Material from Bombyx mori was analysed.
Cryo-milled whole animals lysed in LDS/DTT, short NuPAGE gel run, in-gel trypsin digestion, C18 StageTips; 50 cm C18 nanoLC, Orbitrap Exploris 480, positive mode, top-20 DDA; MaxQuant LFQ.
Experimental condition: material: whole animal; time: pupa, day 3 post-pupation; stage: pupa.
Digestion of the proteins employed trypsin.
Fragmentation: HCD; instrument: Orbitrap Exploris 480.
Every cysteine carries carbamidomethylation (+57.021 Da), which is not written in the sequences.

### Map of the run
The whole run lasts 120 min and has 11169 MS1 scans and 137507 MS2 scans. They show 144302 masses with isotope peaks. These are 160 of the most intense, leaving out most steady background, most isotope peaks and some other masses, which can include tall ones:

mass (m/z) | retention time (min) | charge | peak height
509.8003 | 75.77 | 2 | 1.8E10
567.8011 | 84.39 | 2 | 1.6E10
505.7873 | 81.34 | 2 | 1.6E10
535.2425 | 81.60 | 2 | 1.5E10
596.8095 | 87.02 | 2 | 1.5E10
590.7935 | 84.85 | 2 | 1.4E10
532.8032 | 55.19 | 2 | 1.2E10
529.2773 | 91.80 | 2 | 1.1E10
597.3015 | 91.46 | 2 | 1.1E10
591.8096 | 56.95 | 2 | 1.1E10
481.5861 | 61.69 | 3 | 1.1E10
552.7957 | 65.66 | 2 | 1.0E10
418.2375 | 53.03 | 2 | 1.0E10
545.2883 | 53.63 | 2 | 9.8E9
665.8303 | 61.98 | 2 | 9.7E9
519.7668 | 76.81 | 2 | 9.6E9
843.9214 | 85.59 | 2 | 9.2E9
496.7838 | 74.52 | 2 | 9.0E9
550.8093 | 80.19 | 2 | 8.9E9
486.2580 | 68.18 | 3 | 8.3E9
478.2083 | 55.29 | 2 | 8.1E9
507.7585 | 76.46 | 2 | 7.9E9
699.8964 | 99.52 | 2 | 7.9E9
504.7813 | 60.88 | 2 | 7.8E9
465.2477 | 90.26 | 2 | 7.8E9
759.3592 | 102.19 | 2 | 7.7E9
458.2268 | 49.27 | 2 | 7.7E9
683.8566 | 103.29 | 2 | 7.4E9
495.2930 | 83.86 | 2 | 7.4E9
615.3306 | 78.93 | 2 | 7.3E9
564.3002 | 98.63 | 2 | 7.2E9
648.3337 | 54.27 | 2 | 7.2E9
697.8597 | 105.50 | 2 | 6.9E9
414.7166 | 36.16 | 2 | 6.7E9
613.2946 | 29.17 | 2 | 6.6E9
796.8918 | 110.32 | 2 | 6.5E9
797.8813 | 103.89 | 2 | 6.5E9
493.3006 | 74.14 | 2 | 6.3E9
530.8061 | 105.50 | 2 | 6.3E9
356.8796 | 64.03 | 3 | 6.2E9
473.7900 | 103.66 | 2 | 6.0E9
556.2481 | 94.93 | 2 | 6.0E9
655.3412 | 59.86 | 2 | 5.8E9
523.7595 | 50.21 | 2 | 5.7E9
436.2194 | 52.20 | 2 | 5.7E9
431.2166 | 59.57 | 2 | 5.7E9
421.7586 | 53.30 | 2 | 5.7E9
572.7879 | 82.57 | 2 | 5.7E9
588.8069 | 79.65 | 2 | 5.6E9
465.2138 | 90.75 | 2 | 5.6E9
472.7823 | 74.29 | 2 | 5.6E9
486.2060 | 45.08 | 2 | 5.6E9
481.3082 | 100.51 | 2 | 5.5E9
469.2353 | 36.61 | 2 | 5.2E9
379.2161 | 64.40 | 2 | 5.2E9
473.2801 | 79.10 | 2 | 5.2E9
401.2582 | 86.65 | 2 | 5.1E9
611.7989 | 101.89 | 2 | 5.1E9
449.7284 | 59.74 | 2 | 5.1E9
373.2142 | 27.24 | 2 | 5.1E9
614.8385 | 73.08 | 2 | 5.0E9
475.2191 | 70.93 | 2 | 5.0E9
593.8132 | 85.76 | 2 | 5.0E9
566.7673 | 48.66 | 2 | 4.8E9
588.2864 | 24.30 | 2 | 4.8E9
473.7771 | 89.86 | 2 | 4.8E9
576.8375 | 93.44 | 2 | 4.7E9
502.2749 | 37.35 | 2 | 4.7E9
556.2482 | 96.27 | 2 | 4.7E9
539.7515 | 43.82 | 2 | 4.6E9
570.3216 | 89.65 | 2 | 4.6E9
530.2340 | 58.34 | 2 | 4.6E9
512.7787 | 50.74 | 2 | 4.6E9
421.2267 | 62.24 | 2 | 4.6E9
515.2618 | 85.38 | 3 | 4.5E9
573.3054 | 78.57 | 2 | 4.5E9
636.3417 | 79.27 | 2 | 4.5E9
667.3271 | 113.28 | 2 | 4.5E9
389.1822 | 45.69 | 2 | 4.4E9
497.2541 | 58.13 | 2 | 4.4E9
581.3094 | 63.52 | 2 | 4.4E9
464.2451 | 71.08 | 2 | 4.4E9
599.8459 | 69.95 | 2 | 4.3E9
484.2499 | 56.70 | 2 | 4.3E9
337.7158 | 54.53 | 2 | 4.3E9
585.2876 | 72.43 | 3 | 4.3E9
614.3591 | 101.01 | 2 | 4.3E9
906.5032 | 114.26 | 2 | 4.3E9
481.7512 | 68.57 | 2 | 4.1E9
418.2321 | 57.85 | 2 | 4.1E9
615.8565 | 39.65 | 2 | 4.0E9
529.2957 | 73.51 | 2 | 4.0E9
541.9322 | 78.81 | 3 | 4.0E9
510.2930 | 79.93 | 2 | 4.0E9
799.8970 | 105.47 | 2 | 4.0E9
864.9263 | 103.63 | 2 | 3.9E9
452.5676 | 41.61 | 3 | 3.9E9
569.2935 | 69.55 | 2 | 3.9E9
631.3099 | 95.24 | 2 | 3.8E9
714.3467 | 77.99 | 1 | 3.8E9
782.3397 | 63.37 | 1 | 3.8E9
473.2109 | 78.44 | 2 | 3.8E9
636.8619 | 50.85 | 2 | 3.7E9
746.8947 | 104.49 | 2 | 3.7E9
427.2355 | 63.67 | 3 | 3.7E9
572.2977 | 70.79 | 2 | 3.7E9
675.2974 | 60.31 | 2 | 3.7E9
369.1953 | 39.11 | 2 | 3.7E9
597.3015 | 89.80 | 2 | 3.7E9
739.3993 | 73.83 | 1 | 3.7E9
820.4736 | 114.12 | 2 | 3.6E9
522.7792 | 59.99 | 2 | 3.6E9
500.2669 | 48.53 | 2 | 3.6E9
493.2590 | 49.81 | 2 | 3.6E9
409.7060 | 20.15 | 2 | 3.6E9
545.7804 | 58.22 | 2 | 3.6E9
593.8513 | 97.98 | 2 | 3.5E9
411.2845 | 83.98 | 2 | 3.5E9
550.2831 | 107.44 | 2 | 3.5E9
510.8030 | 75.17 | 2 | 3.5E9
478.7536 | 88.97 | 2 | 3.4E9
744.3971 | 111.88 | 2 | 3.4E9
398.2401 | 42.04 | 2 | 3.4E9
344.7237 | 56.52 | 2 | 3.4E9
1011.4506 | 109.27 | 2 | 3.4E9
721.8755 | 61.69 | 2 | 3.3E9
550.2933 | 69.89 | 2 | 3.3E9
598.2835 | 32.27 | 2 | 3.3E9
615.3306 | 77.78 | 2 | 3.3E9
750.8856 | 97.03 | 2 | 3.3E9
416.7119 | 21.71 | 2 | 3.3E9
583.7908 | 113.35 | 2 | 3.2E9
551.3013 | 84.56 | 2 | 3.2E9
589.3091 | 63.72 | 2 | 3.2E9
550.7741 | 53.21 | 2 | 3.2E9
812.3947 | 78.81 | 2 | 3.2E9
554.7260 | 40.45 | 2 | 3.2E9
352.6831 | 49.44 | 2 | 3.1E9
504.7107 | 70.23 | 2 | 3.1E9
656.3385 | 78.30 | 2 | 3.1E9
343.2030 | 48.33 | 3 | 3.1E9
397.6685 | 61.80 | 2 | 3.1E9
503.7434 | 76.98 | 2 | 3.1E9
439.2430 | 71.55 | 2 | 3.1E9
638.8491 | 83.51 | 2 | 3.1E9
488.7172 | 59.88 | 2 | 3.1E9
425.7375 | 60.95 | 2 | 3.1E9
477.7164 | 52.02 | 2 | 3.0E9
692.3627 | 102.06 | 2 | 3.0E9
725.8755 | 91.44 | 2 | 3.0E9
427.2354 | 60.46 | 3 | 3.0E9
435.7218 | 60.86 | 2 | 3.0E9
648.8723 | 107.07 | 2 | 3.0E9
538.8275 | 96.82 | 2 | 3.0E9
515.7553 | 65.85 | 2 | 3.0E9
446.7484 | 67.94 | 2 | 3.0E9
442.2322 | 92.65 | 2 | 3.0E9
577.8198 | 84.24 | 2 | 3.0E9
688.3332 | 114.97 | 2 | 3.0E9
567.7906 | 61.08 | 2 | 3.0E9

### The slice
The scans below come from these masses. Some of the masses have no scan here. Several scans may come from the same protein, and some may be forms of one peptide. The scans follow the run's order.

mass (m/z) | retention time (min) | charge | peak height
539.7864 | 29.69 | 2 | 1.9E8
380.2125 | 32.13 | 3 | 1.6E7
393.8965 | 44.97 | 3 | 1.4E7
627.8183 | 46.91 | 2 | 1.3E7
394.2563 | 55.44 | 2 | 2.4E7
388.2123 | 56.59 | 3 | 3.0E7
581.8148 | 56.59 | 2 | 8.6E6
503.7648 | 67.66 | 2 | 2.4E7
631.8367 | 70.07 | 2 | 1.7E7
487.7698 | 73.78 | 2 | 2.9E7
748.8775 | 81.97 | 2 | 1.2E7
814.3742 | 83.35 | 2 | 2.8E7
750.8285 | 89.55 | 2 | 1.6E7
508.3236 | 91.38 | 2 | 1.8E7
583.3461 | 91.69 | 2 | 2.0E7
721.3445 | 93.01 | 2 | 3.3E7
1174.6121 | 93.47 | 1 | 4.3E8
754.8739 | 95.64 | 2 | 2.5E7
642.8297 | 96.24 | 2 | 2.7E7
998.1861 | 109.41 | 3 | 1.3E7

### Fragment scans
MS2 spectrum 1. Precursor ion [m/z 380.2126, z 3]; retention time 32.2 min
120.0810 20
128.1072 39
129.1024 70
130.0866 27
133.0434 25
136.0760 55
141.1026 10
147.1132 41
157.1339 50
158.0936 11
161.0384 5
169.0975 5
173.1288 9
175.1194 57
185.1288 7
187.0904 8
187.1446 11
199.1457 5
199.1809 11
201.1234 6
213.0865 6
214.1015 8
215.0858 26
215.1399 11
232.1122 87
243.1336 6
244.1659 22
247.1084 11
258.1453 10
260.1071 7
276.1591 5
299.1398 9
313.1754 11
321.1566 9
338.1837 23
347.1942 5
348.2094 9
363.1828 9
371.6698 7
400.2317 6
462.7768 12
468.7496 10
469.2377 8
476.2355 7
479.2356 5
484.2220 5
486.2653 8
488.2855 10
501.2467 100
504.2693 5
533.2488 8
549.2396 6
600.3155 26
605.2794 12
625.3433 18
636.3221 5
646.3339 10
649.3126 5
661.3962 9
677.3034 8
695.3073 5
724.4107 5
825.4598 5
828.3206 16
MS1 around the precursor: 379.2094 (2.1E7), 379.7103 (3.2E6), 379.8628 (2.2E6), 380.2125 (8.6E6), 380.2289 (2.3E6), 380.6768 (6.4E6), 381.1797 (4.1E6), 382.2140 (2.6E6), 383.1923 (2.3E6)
Peak assignments: y1+ +K 147.1132 | y4+ +NNI 488.2855 | y5+ +H 625.3433 | y5++ 313.1754 | y6+ +V 724.4107 | y7+ +T 825.4598 | b2+ +AL 185.1288 | y1-H2O+ 129.1024 | y1-NH3+ 130.0866 | y8-H2O++ 468.7496 | y8-NH3++ 469.2377 | a2+ 157.1339
Ranked matches:
1. ALETVHNNIK: 0.99
From: Aminopeptidase (101744117, A0A8R1WJ70)

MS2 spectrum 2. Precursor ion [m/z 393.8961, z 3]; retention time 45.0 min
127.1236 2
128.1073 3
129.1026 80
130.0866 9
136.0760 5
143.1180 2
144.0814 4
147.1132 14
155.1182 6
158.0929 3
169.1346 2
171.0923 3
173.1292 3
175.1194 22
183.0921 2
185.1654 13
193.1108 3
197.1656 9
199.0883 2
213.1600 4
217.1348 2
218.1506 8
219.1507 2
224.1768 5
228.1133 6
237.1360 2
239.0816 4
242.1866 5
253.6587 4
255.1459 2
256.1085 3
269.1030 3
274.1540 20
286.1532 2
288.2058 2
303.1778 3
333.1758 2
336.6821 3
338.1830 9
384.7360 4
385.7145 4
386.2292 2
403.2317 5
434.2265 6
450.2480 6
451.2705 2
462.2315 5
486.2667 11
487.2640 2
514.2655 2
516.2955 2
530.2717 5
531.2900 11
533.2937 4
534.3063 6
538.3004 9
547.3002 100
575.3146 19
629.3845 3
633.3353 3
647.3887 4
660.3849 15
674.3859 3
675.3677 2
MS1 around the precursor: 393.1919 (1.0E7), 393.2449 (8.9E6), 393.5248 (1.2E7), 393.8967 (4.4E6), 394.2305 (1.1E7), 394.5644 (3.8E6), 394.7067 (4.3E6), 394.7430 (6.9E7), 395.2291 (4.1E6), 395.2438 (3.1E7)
Peak assignments: y1+ +K 147.1132 | y2+ +A 218.1506 | y3+ +D 333.1758 | y4+ +T 434.2265 | y5+ +V 533.2937 | b3+ +TVH 338.1830 | b5+ +PV 534.3063 | b6+ +L 647.3887 | y1-H2O+ 129.1026 | y1-NH3+ 130.0866 | b5-H2O+ 516.2955 | b6-H2O+ 629.3845 | a2+ 173.1292
Ranked matches:
1. TVHPVLVTDAK: 0.90
From: Aminopeptidase (101744117, A0A8R1WJ70)

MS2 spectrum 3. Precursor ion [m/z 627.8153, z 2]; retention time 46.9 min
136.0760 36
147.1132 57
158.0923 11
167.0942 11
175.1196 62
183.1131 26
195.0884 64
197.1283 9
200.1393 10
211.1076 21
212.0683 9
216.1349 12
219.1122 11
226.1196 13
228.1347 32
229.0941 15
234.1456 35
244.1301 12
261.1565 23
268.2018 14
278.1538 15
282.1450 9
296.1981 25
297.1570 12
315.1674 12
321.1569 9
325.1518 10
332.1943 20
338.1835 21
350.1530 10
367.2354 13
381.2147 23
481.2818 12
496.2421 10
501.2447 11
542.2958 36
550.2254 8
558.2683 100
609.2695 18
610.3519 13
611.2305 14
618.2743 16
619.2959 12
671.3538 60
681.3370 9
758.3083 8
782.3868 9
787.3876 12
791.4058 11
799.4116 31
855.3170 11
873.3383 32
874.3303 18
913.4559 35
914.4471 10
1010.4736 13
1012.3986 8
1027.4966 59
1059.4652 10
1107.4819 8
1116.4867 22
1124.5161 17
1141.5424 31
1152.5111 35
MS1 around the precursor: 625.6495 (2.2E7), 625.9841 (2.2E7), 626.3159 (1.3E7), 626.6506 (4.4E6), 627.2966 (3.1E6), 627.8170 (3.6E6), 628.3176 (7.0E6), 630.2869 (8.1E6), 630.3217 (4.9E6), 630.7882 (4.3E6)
Peak assignments: y1+ +R 175.1196 | y2+ +Y 338.1835 | y3+ +Y 501.2447 | y4+ +G 558.2683 | y5+ +I 671.3538 | y6+ +Q 799.4116 | y7+ +N 913.4559 | y8+ +N 1027.4966 | y9+ +N 1141.5424 | b2+ +IN 228.1347 | y1-NH3+ 158.0923 | y2-NH3+ 321.1569 | y6-NH3+ 782.3868 | y8-NH3+ 1010.4736 | y9-NH3+ 1124.5161 | b2-NH3+ 211.1076 | b3-NH3+ 325.1518 | a2+ 200.1393 | internal NN 229.0941 | Imm-Y 136.0760
Ranked matches:
1. INNNQIGYYR: 0.99
From: Aminopeptidase (101744117, A0A8R1WJ70)
Further peaks fit a co-eluting peptide: HGTGEEFDFSK, 2+, precursor 627.28. Ions: y1+ 147.1132 | b2+ 195.0884 | y2+ 234.1456 | y3+ 381.2147 | y4+ 496.2421 | b7+ 758.3083 | b8+ 873.3383 | y9+ 1059.4652 | y10+ 1116.4867

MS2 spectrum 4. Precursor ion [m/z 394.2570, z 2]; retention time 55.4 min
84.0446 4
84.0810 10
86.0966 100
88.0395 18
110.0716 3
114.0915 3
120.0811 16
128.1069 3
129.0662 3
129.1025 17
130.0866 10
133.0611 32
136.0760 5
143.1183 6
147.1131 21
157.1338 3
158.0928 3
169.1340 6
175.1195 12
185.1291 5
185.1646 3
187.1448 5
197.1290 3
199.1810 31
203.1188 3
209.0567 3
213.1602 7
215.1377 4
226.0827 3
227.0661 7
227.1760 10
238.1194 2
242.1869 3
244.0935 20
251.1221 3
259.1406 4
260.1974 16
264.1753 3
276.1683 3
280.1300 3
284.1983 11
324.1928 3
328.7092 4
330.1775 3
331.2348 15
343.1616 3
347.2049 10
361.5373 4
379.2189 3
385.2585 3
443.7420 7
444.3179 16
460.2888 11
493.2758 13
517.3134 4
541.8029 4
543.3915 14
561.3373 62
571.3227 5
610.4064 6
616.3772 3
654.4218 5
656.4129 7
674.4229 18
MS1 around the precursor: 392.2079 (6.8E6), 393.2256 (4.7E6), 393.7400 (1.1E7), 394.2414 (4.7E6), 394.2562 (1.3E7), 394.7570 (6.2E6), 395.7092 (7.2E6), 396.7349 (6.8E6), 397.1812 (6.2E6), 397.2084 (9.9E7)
Peak assignments: y1+ +R 175.1195 | y2+ +T 276.1683 | y3+ +A 347.2049 | y4+ +L 460.2888 | y5+ +T 561.3373 | y6+ +L 674.4229 | b2+ +IL 227.1760 | y1-NH3+ 158.0928 | y2-NH3+ 259.1406 | y3-NH3+ 330.1775 | y6-H2O+ 656.4129 | y6-H2O++ 328.7092 | a2+ 199.1810 | internal LA-CO 157.1338 | internal LA 185.1291 | internal LT-CO 187.1448 | internal LT-H2O 197.1290 | internal LT 215.1377 | Imm-L/I 86.0966
Ranked matches:
1. ILTLATR: 0.98
From: Aminopeptidase (101744117, A0A8R1WJ70)

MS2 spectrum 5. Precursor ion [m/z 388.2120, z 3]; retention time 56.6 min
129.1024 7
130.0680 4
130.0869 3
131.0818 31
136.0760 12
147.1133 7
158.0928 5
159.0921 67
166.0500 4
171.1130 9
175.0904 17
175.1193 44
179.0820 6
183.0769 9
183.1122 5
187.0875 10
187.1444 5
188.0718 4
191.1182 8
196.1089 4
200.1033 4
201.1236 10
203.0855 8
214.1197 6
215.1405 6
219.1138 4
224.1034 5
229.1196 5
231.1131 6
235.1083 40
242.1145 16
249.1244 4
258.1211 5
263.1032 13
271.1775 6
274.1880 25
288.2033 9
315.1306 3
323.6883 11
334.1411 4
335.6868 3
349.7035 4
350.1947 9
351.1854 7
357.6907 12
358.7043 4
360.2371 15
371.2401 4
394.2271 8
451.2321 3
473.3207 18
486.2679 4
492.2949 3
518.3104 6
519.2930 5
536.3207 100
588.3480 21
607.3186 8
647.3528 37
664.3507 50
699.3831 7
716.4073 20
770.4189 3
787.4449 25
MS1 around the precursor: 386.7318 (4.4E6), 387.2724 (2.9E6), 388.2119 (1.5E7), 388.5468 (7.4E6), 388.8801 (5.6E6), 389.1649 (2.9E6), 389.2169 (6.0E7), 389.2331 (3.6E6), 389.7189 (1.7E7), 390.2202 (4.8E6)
Peak assignments: y1+ +R 175.1193 | y3+ +GK 360.2371 | y4+ +I 473.3207 | y5+ +D 588.3480 | y6+ +Q 716.4073 | y6++ 358.7043 | y7+ +A 787.4449 | y7++ 394.2271 | b2+ +ID 229.1196 | y1-NH3+ 158.0928 | y6-NH3+ 699.3831 | y6-H2O++ 349.7035 | y6-NH3++ 350.1947 | y7-NH3+ 770.4189 | a2+ 201.1236 | internal AQD 315.1306 | internal DFA 334.1411
Ranked matches:
1. IDFAQDIGKR: 0.99
From: Aminopeptidase (101744117, A0A8R1WJ70)

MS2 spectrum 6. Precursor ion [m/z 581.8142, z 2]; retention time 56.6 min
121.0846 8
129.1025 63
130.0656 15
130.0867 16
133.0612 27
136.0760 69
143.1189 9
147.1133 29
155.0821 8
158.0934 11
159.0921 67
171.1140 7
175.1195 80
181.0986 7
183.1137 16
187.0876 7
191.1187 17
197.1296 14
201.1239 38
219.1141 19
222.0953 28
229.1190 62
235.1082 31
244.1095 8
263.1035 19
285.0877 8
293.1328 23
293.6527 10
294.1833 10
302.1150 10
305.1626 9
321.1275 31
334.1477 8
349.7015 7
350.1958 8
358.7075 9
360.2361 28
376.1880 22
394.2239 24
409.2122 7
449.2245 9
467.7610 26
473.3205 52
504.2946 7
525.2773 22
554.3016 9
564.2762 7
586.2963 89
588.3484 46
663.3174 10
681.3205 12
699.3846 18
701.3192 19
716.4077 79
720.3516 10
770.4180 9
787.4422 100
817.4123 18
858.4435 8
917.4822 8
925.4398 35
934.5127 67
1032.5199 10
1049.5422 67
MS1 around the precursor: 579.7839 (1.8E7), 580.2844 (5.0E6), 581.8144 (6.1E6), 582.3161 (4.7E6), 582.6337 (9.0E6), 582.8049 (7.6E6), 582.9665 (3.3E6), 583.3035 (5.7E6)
Same neutral mass as scan 5, at another charge and at about the same time. The peaks in common include scan 5's y1+, y3+, y4+, y5+, y6+, y6++, y7+ and y7++.
Peak assignments: y1+ +R 175.1195 | y3+ +GK 360.2361 | y4+ +I 473.3205 | y5+ +D 588.3484 | y6+ +Q 716.4077 | y6++ 358.7075 | y7+ +A 787.4422 | y7++ 394.2239 | y8+ +F 934.5127 | y8++ 467.7610 | y9+ +D 1049.5422 | y9++ 525.2773 | b2+ +ID 229.1190 | b3+ +F 376.1880 | y1-NH3+ 158.0934 | y6-NH3+ 699.3846 | y6-H2O++ 349.7015 | y6-NH3++ 350.1958 | y7-NH3+ 770.4180 | y8-NH3+ 917.4822 | y9-NH3+ 1032.5199 | a2+ 201.1239 | internal IG-CO 143.1189 | internal IG 171.1140 | internal FA-CO 191.1187 | internal FA 219.1141 | internal DF-CO 235.1082 | internal DF 263.1035
Ranked matches:
1. IDFAQDIGKR: 0.99
From: Aminopeptidase (101744117, A0A8R1WJ70)
Further peaks fit a co-eluting peptide: RYALPEGAAPETVESR, 3+, precursor 582.63. Ions: b4+ 504.2946 | y6+ 720.3516 | y7+ 817.4123 | b8+ 858.4435

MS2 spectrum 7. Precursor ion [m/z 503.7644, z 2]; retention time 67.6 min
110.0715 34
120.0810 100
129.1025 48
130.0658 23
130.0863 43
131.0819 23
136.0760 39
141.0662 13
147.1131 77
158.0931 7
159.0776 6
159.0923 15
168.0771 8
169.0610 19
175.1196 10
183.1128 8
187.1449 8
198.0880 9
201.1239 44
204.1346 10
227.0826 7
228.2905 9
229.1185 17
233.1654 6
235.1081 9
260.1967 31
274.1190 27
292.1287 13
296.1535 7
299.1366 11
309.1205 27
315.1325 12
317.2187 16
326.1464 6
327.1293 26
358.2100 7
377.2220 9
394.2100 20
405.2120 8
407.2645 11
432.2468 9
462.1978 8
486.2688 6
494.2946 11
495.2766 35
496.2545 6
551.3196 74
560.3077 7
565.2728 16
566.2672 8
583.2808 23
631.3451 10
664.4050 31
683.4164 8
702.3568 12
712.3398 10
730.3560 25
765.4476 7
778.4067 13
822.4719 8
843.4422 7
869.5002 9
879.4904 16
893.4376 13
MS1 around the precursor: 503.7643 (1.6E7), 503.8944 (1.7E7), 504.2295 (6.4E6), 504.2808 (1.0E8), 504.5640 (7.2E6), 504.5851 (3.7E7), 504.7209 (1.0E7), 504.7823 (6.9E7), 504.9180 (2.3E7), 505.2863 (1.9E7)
Relative to scan 6, the neutral mass is about 156.10 Da lighter. Recurring here: scan 6's b2+. Shifted by that mass: that scan's y3+ to 204.1346 (y2+ here), y4+ to 317.2187 (y3+ here), y5+ to 432.2468 (y4+ here), y6+ to 560.3077 (y5+ here), y7+ to 631.3451 (y6+ here).
Peak assignments: y1+ +K 147.1131 | y2+ +G 204.1346 | y3+ +I 317.2187 | y4+ +D 432.2468 | y5+ +Q 560.3077 | y6+ +A 631.3451 | y7+ +F 778.4067 | y8+ +D 893.4376 | b2+ +ID 229.1185 | y1-H2O+ 129.1025 | y1-NH3+ 130.0863 | a2+ 201.1239 | internal AQD 315.1325 | internal DFAQ 462.1978 | Imm-F 120.0810
Ranked matches:
1. IDFAQDIGK: 0.99
From: Aminopeptidase (101744117, A0A8R1WJ70)

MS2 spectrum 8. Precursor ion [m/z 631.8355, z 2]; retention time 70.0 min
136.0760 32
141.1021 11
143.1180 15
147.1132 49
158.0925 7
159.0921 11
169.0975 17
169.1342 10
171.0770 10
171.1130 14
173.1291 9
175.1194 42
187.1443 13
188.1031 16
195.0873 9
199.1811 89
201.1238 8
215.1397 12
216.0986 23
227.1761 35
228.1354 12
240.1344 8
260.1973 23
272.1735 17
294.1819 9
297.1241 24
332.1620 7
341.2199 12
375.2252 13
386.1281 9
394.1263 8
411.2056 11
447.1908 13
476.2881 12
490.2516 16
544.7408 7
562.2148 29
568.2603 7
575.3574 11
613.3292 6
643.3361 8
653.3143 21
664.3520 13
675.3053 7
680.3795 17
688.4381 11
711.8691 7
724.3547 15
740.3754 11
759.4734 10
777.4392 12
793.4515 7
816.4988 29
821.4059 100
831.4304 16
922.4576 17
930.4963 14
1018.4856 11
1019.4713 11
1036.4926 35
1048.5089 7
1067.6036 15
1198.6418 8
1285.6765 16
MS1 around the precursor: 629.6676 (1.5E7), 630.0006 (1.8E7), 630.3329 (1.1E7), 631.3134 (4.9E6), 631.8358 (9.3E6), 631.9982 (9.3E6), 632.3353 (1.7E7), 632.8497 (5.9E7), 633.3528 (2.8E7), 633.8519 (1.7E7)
Peak assignments: y1+ +K 147.1132 | y2+ +L 260.1973 | y3+ +D 375.2252 | y4+ +D 490.2516 | y5+ +Y 653.3143 | y6+ +A 724.3547 | y7+ +P 821.4059 | y7++ 411.2056 | y8+ +T 922.4576 | y9+ +N 1036.4926 | b2+ +LL 227.1761 | b3+ +N 341.2199 | y9-H2O+ 1018.4856 | y9-NH3+ 1019.4713 | a2+ 199.1811 | internal PA-CO 141.1021 | internal PA 169.0975 | internal NT-CO 188.1031 | internal NT 216.0986 | internal LN 228.1354 | internal PAY 332.1620 | internal YDD 394.1263 | internal PAYD 447.1908 | internal PAYDD 562.2148 | Imm-Y 136.0760
Ranked matches:
1. LLNTPAYDDLK: 0.99
From: Aminopeptidase (101744117, A0A8R1WJ70)

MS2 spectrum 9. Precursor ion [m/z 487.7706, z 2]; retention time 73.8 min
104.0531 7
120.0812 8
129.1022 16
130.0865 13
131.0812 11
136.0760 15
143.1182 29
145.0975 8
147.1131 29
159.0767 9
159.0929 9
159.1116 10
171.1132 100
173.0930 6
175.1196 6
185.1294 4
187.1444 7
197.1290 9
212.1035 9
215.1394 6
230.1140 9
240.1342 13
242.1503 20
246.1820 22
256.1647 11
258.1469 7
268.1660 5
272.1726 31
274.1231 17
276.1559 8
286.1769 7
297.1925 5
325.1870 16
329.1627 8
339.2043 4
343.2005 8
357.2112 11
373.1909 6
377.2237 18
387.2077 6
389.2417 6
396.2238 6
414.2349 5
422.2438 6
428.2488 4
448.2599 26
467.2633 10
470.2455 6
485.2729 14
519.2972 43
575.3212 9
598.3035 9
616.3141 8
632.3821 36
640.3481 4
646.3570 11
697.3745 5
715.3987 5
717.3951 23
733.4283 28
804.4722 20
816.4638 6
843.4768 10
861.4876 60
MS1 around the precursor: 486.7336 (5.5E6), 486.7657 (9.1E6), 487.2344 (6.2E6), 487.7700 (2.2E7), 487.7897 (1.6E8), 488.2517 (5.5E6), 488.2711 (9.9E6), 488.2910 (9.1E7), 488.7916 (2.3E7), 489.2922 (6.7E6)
Peak assignments: y1+ +K 147.1131 | y2+ +E 276.1559 | y3+ +L 389.2417 | y4+ +W 575.3212 | y5+ +A 646.3570 | y6+ +A 717.3951 | y7+ +V 816.4638 | b2+ +AS 159.0767 | b3+ +V 258.1469 | y1-H2O+ 129.1022 | y1-NH3+ 130.0865 | b3-H2O+ 240.1342 | a2+ 131.0812 | Imm-W 159.0929
Ranked matches:
1. ASVAAWLEK: 0.99
From: Aminopeptidase (101744117, A0A8R1WJ70)
Further peaks fit a co-eluting peptide: LGATLAAMVK, 2+, precursor 487.79. Ions: b2+ 171.1132 | b3+ 242.1503 | y2+ 246.1820 | b4+ 343.2005 | y3+ 377.2237 | y4+ 448.2599 | y5+ 519.2972 | y6+ 632.3821 | y7+ 733.4283 | y8+ 804.4722 | y9+ 861.4876

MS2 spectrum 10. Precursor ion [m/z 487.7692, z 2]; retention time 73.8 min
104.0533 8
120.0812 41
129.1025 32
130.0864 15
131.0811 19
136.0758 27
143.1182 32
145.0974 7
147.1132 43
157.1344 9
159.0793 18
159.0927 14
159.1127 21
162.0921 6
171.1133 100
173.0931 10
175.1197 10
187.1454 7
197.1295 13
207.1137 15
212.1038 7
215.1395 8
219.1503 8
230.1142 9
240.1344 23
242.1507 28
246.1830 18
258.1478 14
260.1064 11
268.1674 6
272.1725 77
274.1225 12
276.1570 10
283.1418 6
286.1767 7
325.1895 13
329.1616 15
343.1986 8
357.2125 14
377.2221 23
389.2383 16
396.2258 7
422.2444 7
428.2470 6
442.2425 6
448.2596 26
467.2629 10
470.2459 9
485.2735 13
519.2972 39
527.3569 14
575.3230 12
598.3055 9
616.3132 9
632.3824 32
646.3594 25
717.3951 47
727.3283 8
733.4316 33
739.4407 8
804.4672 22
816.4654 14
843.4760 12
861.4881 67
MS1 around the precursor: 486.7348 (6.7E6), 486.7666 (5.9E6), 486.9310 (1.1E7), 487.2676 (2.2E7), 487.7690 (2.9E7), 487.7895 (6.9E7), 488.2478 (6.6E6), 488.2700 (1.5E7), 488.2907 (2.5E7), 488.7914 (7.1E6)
Same precursor as scan 9 and at about the same time. The peaks in common include scan 9's b3+, y1+, y2+, y3+, y4+, y5+, y6+ and y7+.
Peak assignments: y1+ +K 147.1132 | y2+ +E 276.1570 | y3+ +L 389.2383 | y4+ +W 575.3230 | y5+ +A 646.3594 | y6+ +A 717.3951 | y7+ +V 816.4654 | b2+ +AS 159.0793 | b3+ +V 258.1478 | y1-H2O+ 129.1025 | y1-NH3+ 130.0864 | b3-H2O+ 240.1344 | a2+ 131.0811 | internal AAW 329.1616 | Imm-W 159.0927
Ranked matches:
1. ASVAAWLEK: 0.99
From: Aminopeptidase (101744117, A0A8R1WJ70)
Further peaks fit a co-eluting peptide: LGATLAAMVK, 2+, precursor 487.79. Ions: b2+ 171.1133 | b3+ 242.1507 | y2+ 246.1830 | b4+ 343.1986 | y3+ 377.2221 | y4+ 448.2596 | y5+ 519.2972 | y6+ 632.3824 | y7+ 733.4316 | y8+ 804.4672 | y9+ 861.4881

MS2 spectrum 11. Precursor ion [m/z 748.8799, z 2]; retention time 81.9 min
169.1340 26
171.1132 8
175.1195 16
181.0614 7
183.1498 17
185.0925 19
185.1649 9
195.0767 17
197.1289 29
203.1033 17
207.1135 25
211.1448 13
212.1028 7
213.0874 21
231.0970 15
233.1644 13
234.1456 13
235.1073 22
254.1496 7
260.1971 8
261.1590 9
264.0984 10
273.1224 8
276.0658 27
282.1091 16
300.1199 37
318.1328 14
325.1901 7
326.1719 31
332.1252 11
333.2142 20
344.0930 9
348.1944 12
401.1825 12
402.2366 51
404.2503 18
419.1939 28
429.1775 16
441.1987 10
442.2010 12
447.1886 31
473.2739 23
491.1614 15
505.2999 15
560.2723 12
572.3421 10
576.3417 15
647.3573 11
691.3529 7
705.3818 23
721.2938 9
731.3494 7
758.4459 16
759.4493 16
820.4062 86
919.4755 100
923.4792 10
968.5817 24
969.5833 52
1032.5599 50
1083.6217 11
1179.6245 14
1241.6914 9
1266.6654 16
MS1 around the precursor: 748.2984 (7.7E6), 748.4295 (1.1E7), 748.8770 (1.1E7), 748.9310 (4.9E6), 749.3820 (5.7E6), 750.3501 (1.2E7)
Peak assignments: y3+ +SVK 333.2142 | y4+ +A 404.2503 | y5+ +T 505.2999 | y6+ +A 576.3417 | y7+ +E 705.3818 | y8+ +D 820.4062 | y9+ +V 919.4755 | y10+ +L 1032.5599 | y11+ +F 1179.6245 | y12+ +S 1266.6654 | b2+ +ET 231.0970 | b3+ +S 318.1328 | b2-H2O+ 213.0874 | b3-H2O+ 300.1199 | b4-H2O+ 447.1886 | b5-H2O+ 560.2723 | a2+ 203.1033 | internal SF-CO 207.1135 | internal FL-CO 233.1644 | internal SF 235.1073 | internal FL 261.1590 | internal SFL 348.1944
Ranked matches:
1. ETSFLVDEATASVK: 0.99
From: Aminopeptidase (101744117, A0A8R1WJ70)
Further peaks fit a co-eluting peptide: AALGTNPLSVVAPASK, 2+, precursor 748.43. Ions: y2+ 234.1456 | y4+ 402.2366 | y5+ 473.2739 | y6+ 572.3421 | y8+ 758.4459 | y10+ 968.5817

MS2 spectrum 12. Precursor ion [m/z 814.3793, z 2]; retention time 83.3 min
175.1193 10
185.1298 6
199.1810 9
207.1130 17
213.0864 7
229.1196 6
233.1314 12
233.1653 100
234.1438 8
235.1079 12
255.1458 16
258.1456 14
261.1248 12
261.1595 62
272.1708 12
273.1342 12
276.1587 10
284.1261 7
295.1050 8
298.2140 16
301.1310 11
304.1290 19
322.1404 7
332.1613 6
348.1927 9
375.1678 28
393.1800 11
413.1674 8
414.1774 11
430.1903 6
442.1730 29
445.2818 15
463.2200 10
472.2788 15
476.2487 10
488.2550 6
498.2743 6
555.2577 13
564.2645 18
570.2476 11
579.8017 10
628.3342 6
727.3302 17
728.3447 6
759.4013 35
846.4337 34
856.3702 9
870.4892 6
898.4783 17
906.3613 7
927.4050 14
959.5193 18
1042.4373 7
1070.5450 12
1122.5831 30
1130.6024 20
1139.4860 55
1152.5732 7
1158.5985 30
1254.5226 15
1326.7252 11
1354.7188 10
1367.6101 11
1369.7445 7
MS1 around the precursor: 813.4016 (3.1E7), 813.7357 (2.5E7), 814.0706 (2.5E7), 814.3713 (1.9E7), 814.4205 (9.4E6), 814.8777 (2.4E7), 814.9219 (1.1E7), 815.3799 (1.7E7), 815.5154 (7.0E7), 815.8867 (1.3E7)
Peak assignments: y2+ +SK 234.1438 | y4+ +ND 463.2200 | y5+ +T 564.2645 | y6+ +Y 727.3302 | y7+ +E 856.3702 | y8+ +A 927.4050 | y9+ +D 1042.4373 | y10+ +P 1139.4860 | y10++ 570.2476 | y11+ +D 1254.5226 | y12+ +L 1367.6101 | b2+ +FL 261.1595 | a2+ 233.1653 | internal PDA 284.1261 | internal PDAE 413.1674
Ranked matches:
1. FLLDPDAEYTNDSK: 0.99
From: Aminopeptidase (101744117, A0A8R1WJ70)

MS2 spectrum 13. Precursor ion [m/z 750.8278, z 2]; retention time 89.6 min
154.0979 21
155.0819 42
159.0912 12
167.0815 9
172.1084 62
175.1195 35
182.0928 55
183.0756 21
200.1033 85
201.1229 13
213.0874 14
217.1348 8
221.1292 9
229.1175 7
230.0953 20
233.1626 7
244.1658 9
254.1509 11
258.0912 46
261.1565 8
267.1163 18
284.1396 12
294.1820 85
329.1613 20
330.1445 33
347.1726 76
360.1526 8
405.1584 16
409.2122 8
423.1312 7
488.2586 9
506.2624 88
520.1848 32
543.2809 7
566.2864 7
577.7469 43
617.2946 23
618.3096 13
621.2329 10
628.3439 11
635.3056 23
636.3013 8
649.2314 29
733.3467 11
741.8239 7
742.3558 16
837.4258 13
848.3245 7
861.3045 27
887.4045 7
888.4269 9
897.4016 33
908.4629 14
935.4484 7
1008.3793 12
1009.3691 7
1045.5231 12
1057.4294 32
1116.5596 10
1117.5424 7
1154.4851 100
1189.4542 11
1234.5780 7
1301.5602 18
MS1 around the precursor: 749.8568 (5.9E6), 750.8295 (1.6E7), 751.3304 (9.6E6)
Peak assignments: y2+ +FK 294.1820 | y3+ +D 409.2122 | y4+ +P 506.2624 | y5+ +E 635.3056 | y7+ +FD 897.4016 | y8+ +C 1057.4294 | y9+ +P 1154.4851 | y9++ 577.7469 | y10+ +F 1301.5602 | b2+ +QA 200.1033 | b3+ +F 347.1726 | y5-H2O+ 617.2946 | b2-H2O+ 182.0928 | b2-NH3+ 183.0756 | b3-H2O+ 329.1613 | b3-NH3+ 330.1445 | a2+ 172.1084 | precursor-H2O++ 741.8239 | internal PD 213.0874 | internal PC-CO 230.0953 | internal PC 258.0912 | internal FPC 405.1584 | internal CFD 423.1312 | internal PCFD 520.1848 | internal PCFDE 649.2314
Ranked matches:
1. QAFPCFDEPDFK: 0.99
From: Aminopeptidase (101744117, A0A8R1WJ70)

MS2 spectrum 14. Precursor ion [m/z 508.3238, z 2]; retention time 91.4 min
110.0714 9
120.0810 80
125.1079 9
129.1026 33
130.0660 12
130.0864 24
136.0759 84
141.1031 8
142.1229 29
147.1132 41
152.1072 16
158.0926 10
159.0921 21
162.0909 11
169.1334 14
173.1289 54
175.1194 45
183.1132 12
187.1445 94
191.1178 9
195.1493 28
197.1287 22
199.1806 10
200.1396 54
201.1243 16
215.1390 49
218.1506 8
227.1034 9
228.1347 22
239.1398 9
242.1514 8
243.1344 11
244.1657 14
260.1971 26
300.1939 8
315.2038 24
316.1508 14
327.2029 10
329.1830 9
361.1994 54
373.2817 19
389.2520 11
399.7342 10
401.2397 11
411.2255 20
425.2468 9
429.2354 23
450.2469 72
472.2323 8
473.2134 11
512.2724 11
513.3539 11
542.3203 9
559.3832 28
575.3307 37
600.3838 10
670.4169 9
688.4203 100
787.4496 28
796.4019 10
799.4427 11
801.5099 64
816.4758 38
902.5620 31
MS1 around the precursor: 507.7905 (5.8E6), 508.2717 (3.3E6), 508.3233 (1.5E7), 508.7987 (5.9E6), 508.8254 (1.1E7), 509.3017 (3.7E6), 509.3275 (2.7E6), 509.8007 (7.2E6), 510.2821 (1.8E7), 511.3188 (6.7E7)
Peak assignments: y1+ +K 147.1132 | y2+ +L 260.1971 | y3+ +I 373.2817 | y5+ +SV 559.3832 | y6+ +E 688.4203 | y7+ +I 801.5099 | y8+ +T 902.5620 | b2+ +LT 215.1390 | y1-H2O+ 129.1026 | y1-NH3+ 130.0864 | y6-H2O+ 670.4169 | b2-H2O+ 197.1287 | a2+ 187.1445 | internal SVI 300.1939 | internal ESV 316.1508 | internal IESV 429.2354
Ranked matches:
1. LTIESVILK: 0.99
From: Aminopeptidase (101744117, A0A8R1WJ70)

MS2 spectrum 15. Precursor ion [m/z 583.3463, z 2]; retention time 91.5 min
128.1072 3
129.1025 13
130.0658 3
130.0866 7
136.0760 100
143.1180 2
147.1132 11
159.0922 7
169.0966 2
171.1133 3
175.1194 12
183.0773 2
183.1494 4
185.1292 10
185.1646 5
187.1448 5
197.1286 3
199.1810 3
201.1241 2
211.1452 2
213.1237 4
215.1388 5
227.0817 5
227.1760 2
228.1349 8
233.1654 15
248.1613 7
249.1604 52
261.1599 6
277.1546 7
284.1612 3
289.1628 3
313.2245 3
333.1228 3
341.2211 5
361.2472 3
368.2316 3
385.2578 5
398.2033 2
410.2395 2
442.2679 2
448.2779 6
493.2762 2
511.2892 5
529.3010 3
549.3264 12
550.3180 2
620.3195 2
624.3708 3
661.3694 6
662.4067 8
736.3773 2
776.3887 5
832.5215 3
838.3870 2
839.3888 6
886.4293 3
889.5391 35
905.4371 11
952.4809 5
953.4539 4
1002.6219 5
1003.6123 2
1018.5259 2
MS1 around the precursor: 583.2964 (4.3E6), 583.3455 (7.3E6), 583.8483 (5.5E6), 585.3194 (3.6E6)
Peak assignments: y1+ +K 147.1132 | y2+ +T 248.1613 | y3+ +I 361.2472 | y4+ +S 448.2779 | y5+ +T 549.3264 | y6+ +I 662.4067 | y8+ +GL 832.5215 | y9+ +G 889.5391 | y10+ +L 1002.6219 | b2+ +YL 277.1546 | y1-H2O+ 129.1025 | y1-NH3+ 130.0866 | a2+ 249.1604 | internal LG-CO 143.1180 | internal LG 171.1133 | internal IT-CO 187.1448 | internal IT-H2O 197.1286 | internal LI-CO 199.1810 | internal SI 201.1241 | internal IT 215.1388 | internal LI 227.1760 | internal LGG 228.1349 | internal LGGL 341.2211 | Imm-Y 136.0760
Ranked matches:
1. YLGGLITSITK: 0.99
From: Aminopeptidase (101744117, A0A8R1WJ70)

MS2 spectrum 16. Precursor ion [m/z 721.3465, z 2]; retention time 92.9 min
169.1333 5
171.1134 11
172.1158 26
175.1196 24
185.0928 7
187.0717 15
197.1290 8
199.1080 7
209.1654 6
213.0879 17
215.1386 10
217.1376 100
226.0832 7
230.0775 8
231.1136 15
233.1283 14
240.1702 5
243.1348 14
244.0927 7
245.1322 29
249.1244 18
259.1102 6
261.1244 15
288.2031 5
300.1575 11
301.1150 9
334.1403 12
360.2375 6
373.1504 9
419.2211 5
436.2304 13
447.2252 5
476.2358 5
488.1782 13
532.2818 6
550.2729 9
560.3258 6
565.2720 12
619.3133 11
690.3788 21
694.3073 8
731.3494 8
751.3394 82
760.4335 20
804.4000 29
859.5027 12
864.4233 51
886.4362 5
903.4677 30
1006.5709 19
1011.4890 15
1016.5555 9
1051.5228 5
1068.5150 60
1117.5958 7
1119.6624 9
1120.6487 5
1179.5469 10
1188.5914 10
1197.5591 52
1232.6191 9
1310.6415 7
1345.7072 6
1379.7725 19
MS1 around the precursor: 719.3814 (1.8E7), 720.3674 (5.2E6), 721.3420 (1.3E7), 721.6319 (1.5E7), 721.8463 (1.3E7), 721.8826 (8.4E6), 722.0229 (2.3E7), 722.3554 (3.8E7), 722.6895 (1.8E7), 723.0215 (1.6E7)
Peak assignments: y1+ +R 175.1196 | y3+ +NF 436.2304 | y4+ +E 565.2720 | y6+ +GE 751.3394 | y7+ +I 864.4233 | y8+ +F 1011.4890 | y9+ +G 1068.5150 | y10+ +E 1197.5591 | y11+ +L 1310.6415 | b2+ +ML 245.1322 | y10-H2O+ 1179.5469 | a2+ 217.1376 | internal IG 171.1134 | internal EG 187.0717 | internal LE-CO 215.1386 | internal EN-H2O 226.0832 | internal LE 243.1348 | internal EN 244.0927 | internal LEG 300.1575 | internal EGF 334.1403 | internal LEGF 447.2252
Ranked matches:
1. MLEGFIGEENFR: 0.99
From: Aminopeptidase (101744117, A0A8R1WJ70)

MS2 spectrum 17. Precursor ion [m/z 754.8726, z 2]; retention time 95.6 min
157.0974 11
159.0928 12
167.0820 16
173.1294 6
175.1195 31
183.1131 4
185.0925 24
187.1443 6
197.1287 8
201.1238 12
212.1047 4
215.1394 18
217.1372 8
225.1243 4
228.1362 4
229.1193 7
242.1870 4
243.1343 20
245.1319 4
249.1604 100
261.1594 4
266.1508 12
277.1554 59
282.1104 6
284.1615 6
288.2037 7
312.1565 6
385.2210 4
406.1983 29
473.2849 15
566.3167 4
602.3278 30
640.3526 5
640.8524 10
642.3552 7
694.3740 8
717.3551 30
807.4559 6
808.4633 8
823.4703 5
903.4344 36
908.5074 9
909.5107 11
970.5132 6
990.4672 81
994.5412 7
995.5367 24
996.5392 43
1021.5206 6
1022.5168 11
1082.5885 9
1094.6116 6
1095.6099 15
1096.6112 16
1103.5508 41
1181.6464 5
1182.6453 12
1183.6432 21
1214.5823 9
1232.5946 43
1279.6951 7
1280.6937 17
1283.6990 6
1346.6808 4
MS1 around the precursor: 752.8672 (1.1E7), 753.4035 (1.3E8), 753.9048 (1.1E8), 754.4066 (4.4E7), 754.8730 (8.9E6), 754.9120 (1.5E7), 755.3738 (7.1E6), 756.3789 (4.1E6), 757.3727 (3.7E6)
Peak assignments: y1+ +R 175.1195 | y2+ +I 288.2037 | y4+ +AN 473.2849 | y5+ +E 602.3278 | y6+ +D 717.3551 | y7+ +W 903.4344 | y8+ +S 990.4672 | y9+ +L 1103.5508 | y10+ +E 1232.5946 | b2+ +YL 277.1554 | b3+ +E 406.1983 | y3-NH3+ 385.2210 | y10-H2O+ 1214.5823 | a2+ 249.1604 | internal LS-CO 173.1294 | internal LS-H2O 183.1131 | internal LS 201.1238 | internal LE-CO 215.1394 | internal LE-H2O 225.1243 | internal NI 228.1362 | internal LE 243.1343 | Imm-W 159.0928
Ranked matches:
1. YLELSWDEANIR: 0.99
From: Aminopeptidase (101744117, A0A8R1WJ70)

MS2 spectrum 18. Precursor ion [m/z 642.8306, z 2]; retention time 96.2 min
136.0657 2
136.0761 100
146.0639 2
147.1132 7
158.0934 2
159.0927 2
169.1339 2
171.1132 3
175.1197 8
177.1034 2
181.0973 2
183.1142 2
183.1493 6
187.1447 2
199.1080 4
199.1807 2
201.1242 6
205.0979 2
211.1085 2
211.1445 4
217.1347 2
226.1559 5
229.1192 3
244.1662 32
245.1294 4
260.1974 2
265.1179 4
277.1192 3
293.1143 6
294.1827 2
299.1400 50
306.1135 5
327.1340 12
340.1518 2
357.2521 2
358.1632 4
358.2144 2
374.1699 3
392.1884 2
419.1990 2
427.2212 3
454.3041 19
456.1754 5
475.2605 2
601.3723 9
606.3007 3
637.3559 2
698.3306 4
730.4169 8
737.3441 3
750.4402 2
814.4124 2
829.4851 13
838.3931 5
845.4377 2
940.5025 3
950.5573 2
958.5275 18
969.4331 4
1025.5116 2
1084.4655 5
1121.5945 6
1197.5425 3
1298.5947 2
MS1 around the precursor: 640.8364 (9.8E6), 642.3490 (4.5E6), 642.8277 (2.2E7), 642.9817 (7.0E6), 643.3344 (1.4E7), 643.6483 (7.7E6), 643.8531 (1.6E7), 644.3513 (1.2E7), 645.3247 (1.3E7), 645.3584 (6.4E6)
Peak assignments: y1+ +K 147.1132 | y2+ +P 244.1662 | y3+ +L 357.2521 | y4+ +P 454.3041 | y5+ +F 601.3723 | y6+ +E 730.4169 | y7+ +V 829.4851 | y8+ +E 958.5275 | y9+ +Y 1121.5945 | b2+ +YY 327.1340 | b3+ +E 456.1754 | y2-H2O+ 226.1559 | a2+ 299.1400 | internal PL-CO 183.1493 | internal EV-CO 201.1242 | internal EV-H2O 211.1085 | internal PL 211.1445 | internal FP-CO 217.1347 | internal EV 229.1192 | internal FP 245.1294 | internal YE-CO 265.1179 | internal EF 277.1192 | internal YE 293.1143 | internal EVE-H2O 340.1518 | internal EVE 358.1632 | internal FPL 358.2144 | internal EFP 374.1699 | Imm-Y 136.0761
Ranked matches:
1. YYEVEFPLPK: 0.99
From: Aminopeptidase (101744117, A0A8R1WJ70)

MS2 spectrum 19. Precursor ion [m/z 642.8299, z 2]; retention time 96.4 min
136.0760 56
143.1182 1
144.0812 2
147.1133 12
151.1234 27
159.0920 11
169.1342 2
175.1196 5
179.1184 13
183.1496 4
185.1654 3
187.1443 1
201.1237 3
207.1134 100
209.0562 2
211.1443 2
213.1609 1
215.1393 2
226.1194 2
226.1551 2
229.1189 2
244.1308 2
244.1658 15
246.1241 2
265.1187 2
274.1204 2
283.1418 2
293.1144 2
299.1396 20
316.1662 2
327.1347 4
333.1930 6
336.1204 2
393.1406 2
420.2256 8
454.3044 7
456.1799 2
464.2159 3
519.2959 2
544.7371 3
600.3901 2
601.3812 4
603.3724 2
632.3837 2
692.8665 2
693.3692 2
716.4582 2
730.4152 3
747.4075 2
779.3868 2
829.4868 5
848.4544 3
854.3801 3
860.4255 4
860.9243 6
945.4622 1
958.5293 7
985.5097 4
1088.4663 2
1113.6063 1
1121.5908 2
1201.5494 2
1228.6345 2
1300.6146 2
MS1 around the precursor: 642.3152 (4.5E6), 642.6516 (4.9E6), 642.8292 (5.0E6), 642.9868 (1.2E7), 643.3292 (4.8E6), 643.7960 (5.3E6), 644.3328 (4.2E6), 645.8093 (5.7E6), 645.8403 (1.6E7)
Same precursor as scan 18 and at about the same time. Shared peaks include scan 18's b3+, y1+, y2+, y4+, y6+, y7+, y8+ and y9+.
Peak assignments: y1+ +K 147.1133 | y2+ +P 244.1658 | y4+ +PL 454.3044 | y6+ +EF 730.4152 | y7+ +V 829.4868 | y8+ +E 958.5293 | y9+ +Y 1121.5908 | b2+ +YY 327.1347 | b3+ +E 456.1799 | y2-H2O+ 226.1551 | a2+ 299.1396 | Imm-Y 136.0760
Ranked matches:
1. YYEVEFPLPK: 0.99
From: Aminopeptidase (101744117, A0A8R1WJ70)

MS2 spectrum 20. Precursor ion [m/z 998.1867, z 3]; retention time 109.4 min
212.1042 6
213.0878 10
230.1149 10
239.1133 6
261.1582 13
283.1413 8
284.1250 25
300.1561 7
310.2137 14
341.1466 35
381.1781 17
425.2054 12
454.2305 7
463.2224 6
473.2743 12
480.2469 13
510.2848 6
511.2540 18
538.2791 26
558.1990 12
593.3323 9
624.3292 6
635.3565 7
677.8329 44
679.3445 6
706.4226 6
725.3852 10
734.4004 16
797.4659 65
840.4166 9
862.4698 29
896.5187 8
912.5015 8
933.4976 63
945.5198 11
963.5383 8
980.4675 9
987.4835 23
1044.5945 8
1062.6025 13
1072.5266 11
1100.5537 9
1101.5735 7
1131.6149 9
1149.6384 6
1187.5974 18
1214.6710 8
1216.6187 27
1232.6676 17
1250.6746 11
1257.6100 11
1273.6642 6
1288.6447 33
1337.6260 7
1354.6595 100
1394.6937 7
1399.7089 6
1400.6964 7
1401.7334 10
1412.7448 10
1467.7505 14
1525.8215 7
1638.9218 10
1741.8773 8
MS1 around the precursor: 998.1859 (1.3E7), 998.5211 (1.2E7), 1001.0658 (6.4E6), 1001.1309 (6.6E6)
Peak assignments: y2+ +NK 261.1582 | y4+ +SY 511.2540 | y5+ +I 624.3292 | y6+ +T 725.3852 | y7+ +D 840.4166 | y8+ +F 987.4835 | y9+ +I 1100.5537 | y10+ +S 1187.5974 | y11+ +T 1288.6447 | y12+ +I 1401.7334 | y15+ +PDQ 1741.8773 | b6+ 635.3565 | b8+ +VQ 862.4698 | b9+ +T 963.5383 | b10+ +V 1062.6025 | b11+ +S 1149.6384 | b12+ +T 1250.6746 | b9-H2O+ 945.5198 | b10-H2O+ 1044.5945 | b11-H2O+ 1131.6149 | b12-H2O+ 1232.6676 | internal PIV 310.2137 | internal PDQ 341.1466 | internal PDQI 454.2305 | internal SIFD 463.2224
Ranked matches:
1. LSSHPIVQTVSTPDQITSIFDTISYNK selected as M+1: 0.99
From: Aminopeptidase (101744117, A0A8R1WJ70)

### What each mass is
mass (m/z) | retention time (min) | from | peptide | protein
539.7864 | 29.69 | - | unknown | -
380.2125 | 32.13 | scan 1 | ALETVHNNIK | Aminopeptidase (A0A8R1WJ70)
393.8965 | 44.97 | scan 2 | TVHPVLVTDAK | Aminopeptidase (A0A8R1WJ70)
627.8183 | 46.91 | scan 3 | INNNQIGYYR | Aminopeptidase (A0A8R1WJ70)
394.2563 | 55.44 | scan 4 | ILTLATR | Aminopeptidase (A0A8R1WJ70)
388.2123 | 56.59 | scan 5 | IDFAQDIGKR | Aminopeptidase (A0A8R1WJ70)
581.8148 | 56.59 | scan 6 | IDFAQDIGKR | Aminopeptidase (A0A8R1WJ70)
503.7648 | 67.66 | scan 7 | IDFAQDIGK | Aminopeptidase (A0A8R1WJ70)
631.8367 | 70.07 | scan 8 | LLNTPAYDDLK | Aminopeptidase (A0A8R1WJ70)
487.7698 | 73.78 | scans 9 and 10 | ASVAAWLEK | Aminopeptidase (A0A8R1WJ70)
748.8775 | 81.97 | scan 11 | ETSFLVDEATASVK | Aminopeptidase (A0A8R1WJ70)
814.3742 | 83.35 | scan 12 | FLLDPDAEYTNDSK | Aminopeptidase (A0A8R1WJ70)
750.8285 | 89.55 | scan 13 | QAFPCFDEPDFK | Aminopeptidase (A0A8R1WJ70)
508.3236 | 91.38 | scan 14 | LTIESVILK | Aminopeptidase (A0A8R1WJ70)
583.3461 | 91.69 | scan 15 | YLGGLITSITK | Aminopeptidase (A0A8R1WJ70)
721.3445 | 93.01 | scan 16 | MLEGFIGEENFR | Aminopeptidase (A0A8R1WJ70)
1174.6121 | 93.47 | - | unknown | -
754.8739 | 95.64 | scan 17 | YLELSWDEANIR | Aminopeptidase (A0A8R1WJ70)
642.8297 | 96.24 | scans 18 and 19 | YYEVEFPLPK | Aminopeptidase (A0A8R1WJ70)
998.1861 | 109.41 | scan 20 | LSSHPIVQTVSTPDQITSIFDTISYNK selected as M+1 | Aminopeptidase (A0A8R1WJ70)

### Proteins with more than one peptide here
- Scans 1, 2, 3, 4, 5, 6, 7, 8, 9, 10, 11, 12, 13, 14, 15, 16, 17, 18, 19 and 20: 17 peptides of Aminopeptidase (101744117, A0A8R1WJ70). These scans cover residues 116-124, 199-210, 295-304, 312-321, 345-358, 420-457, 464-475, 546-559, 603-612, 690-700, 732-738, 823-834, 876-886, 917-926 and 933-941 of its 944 residues.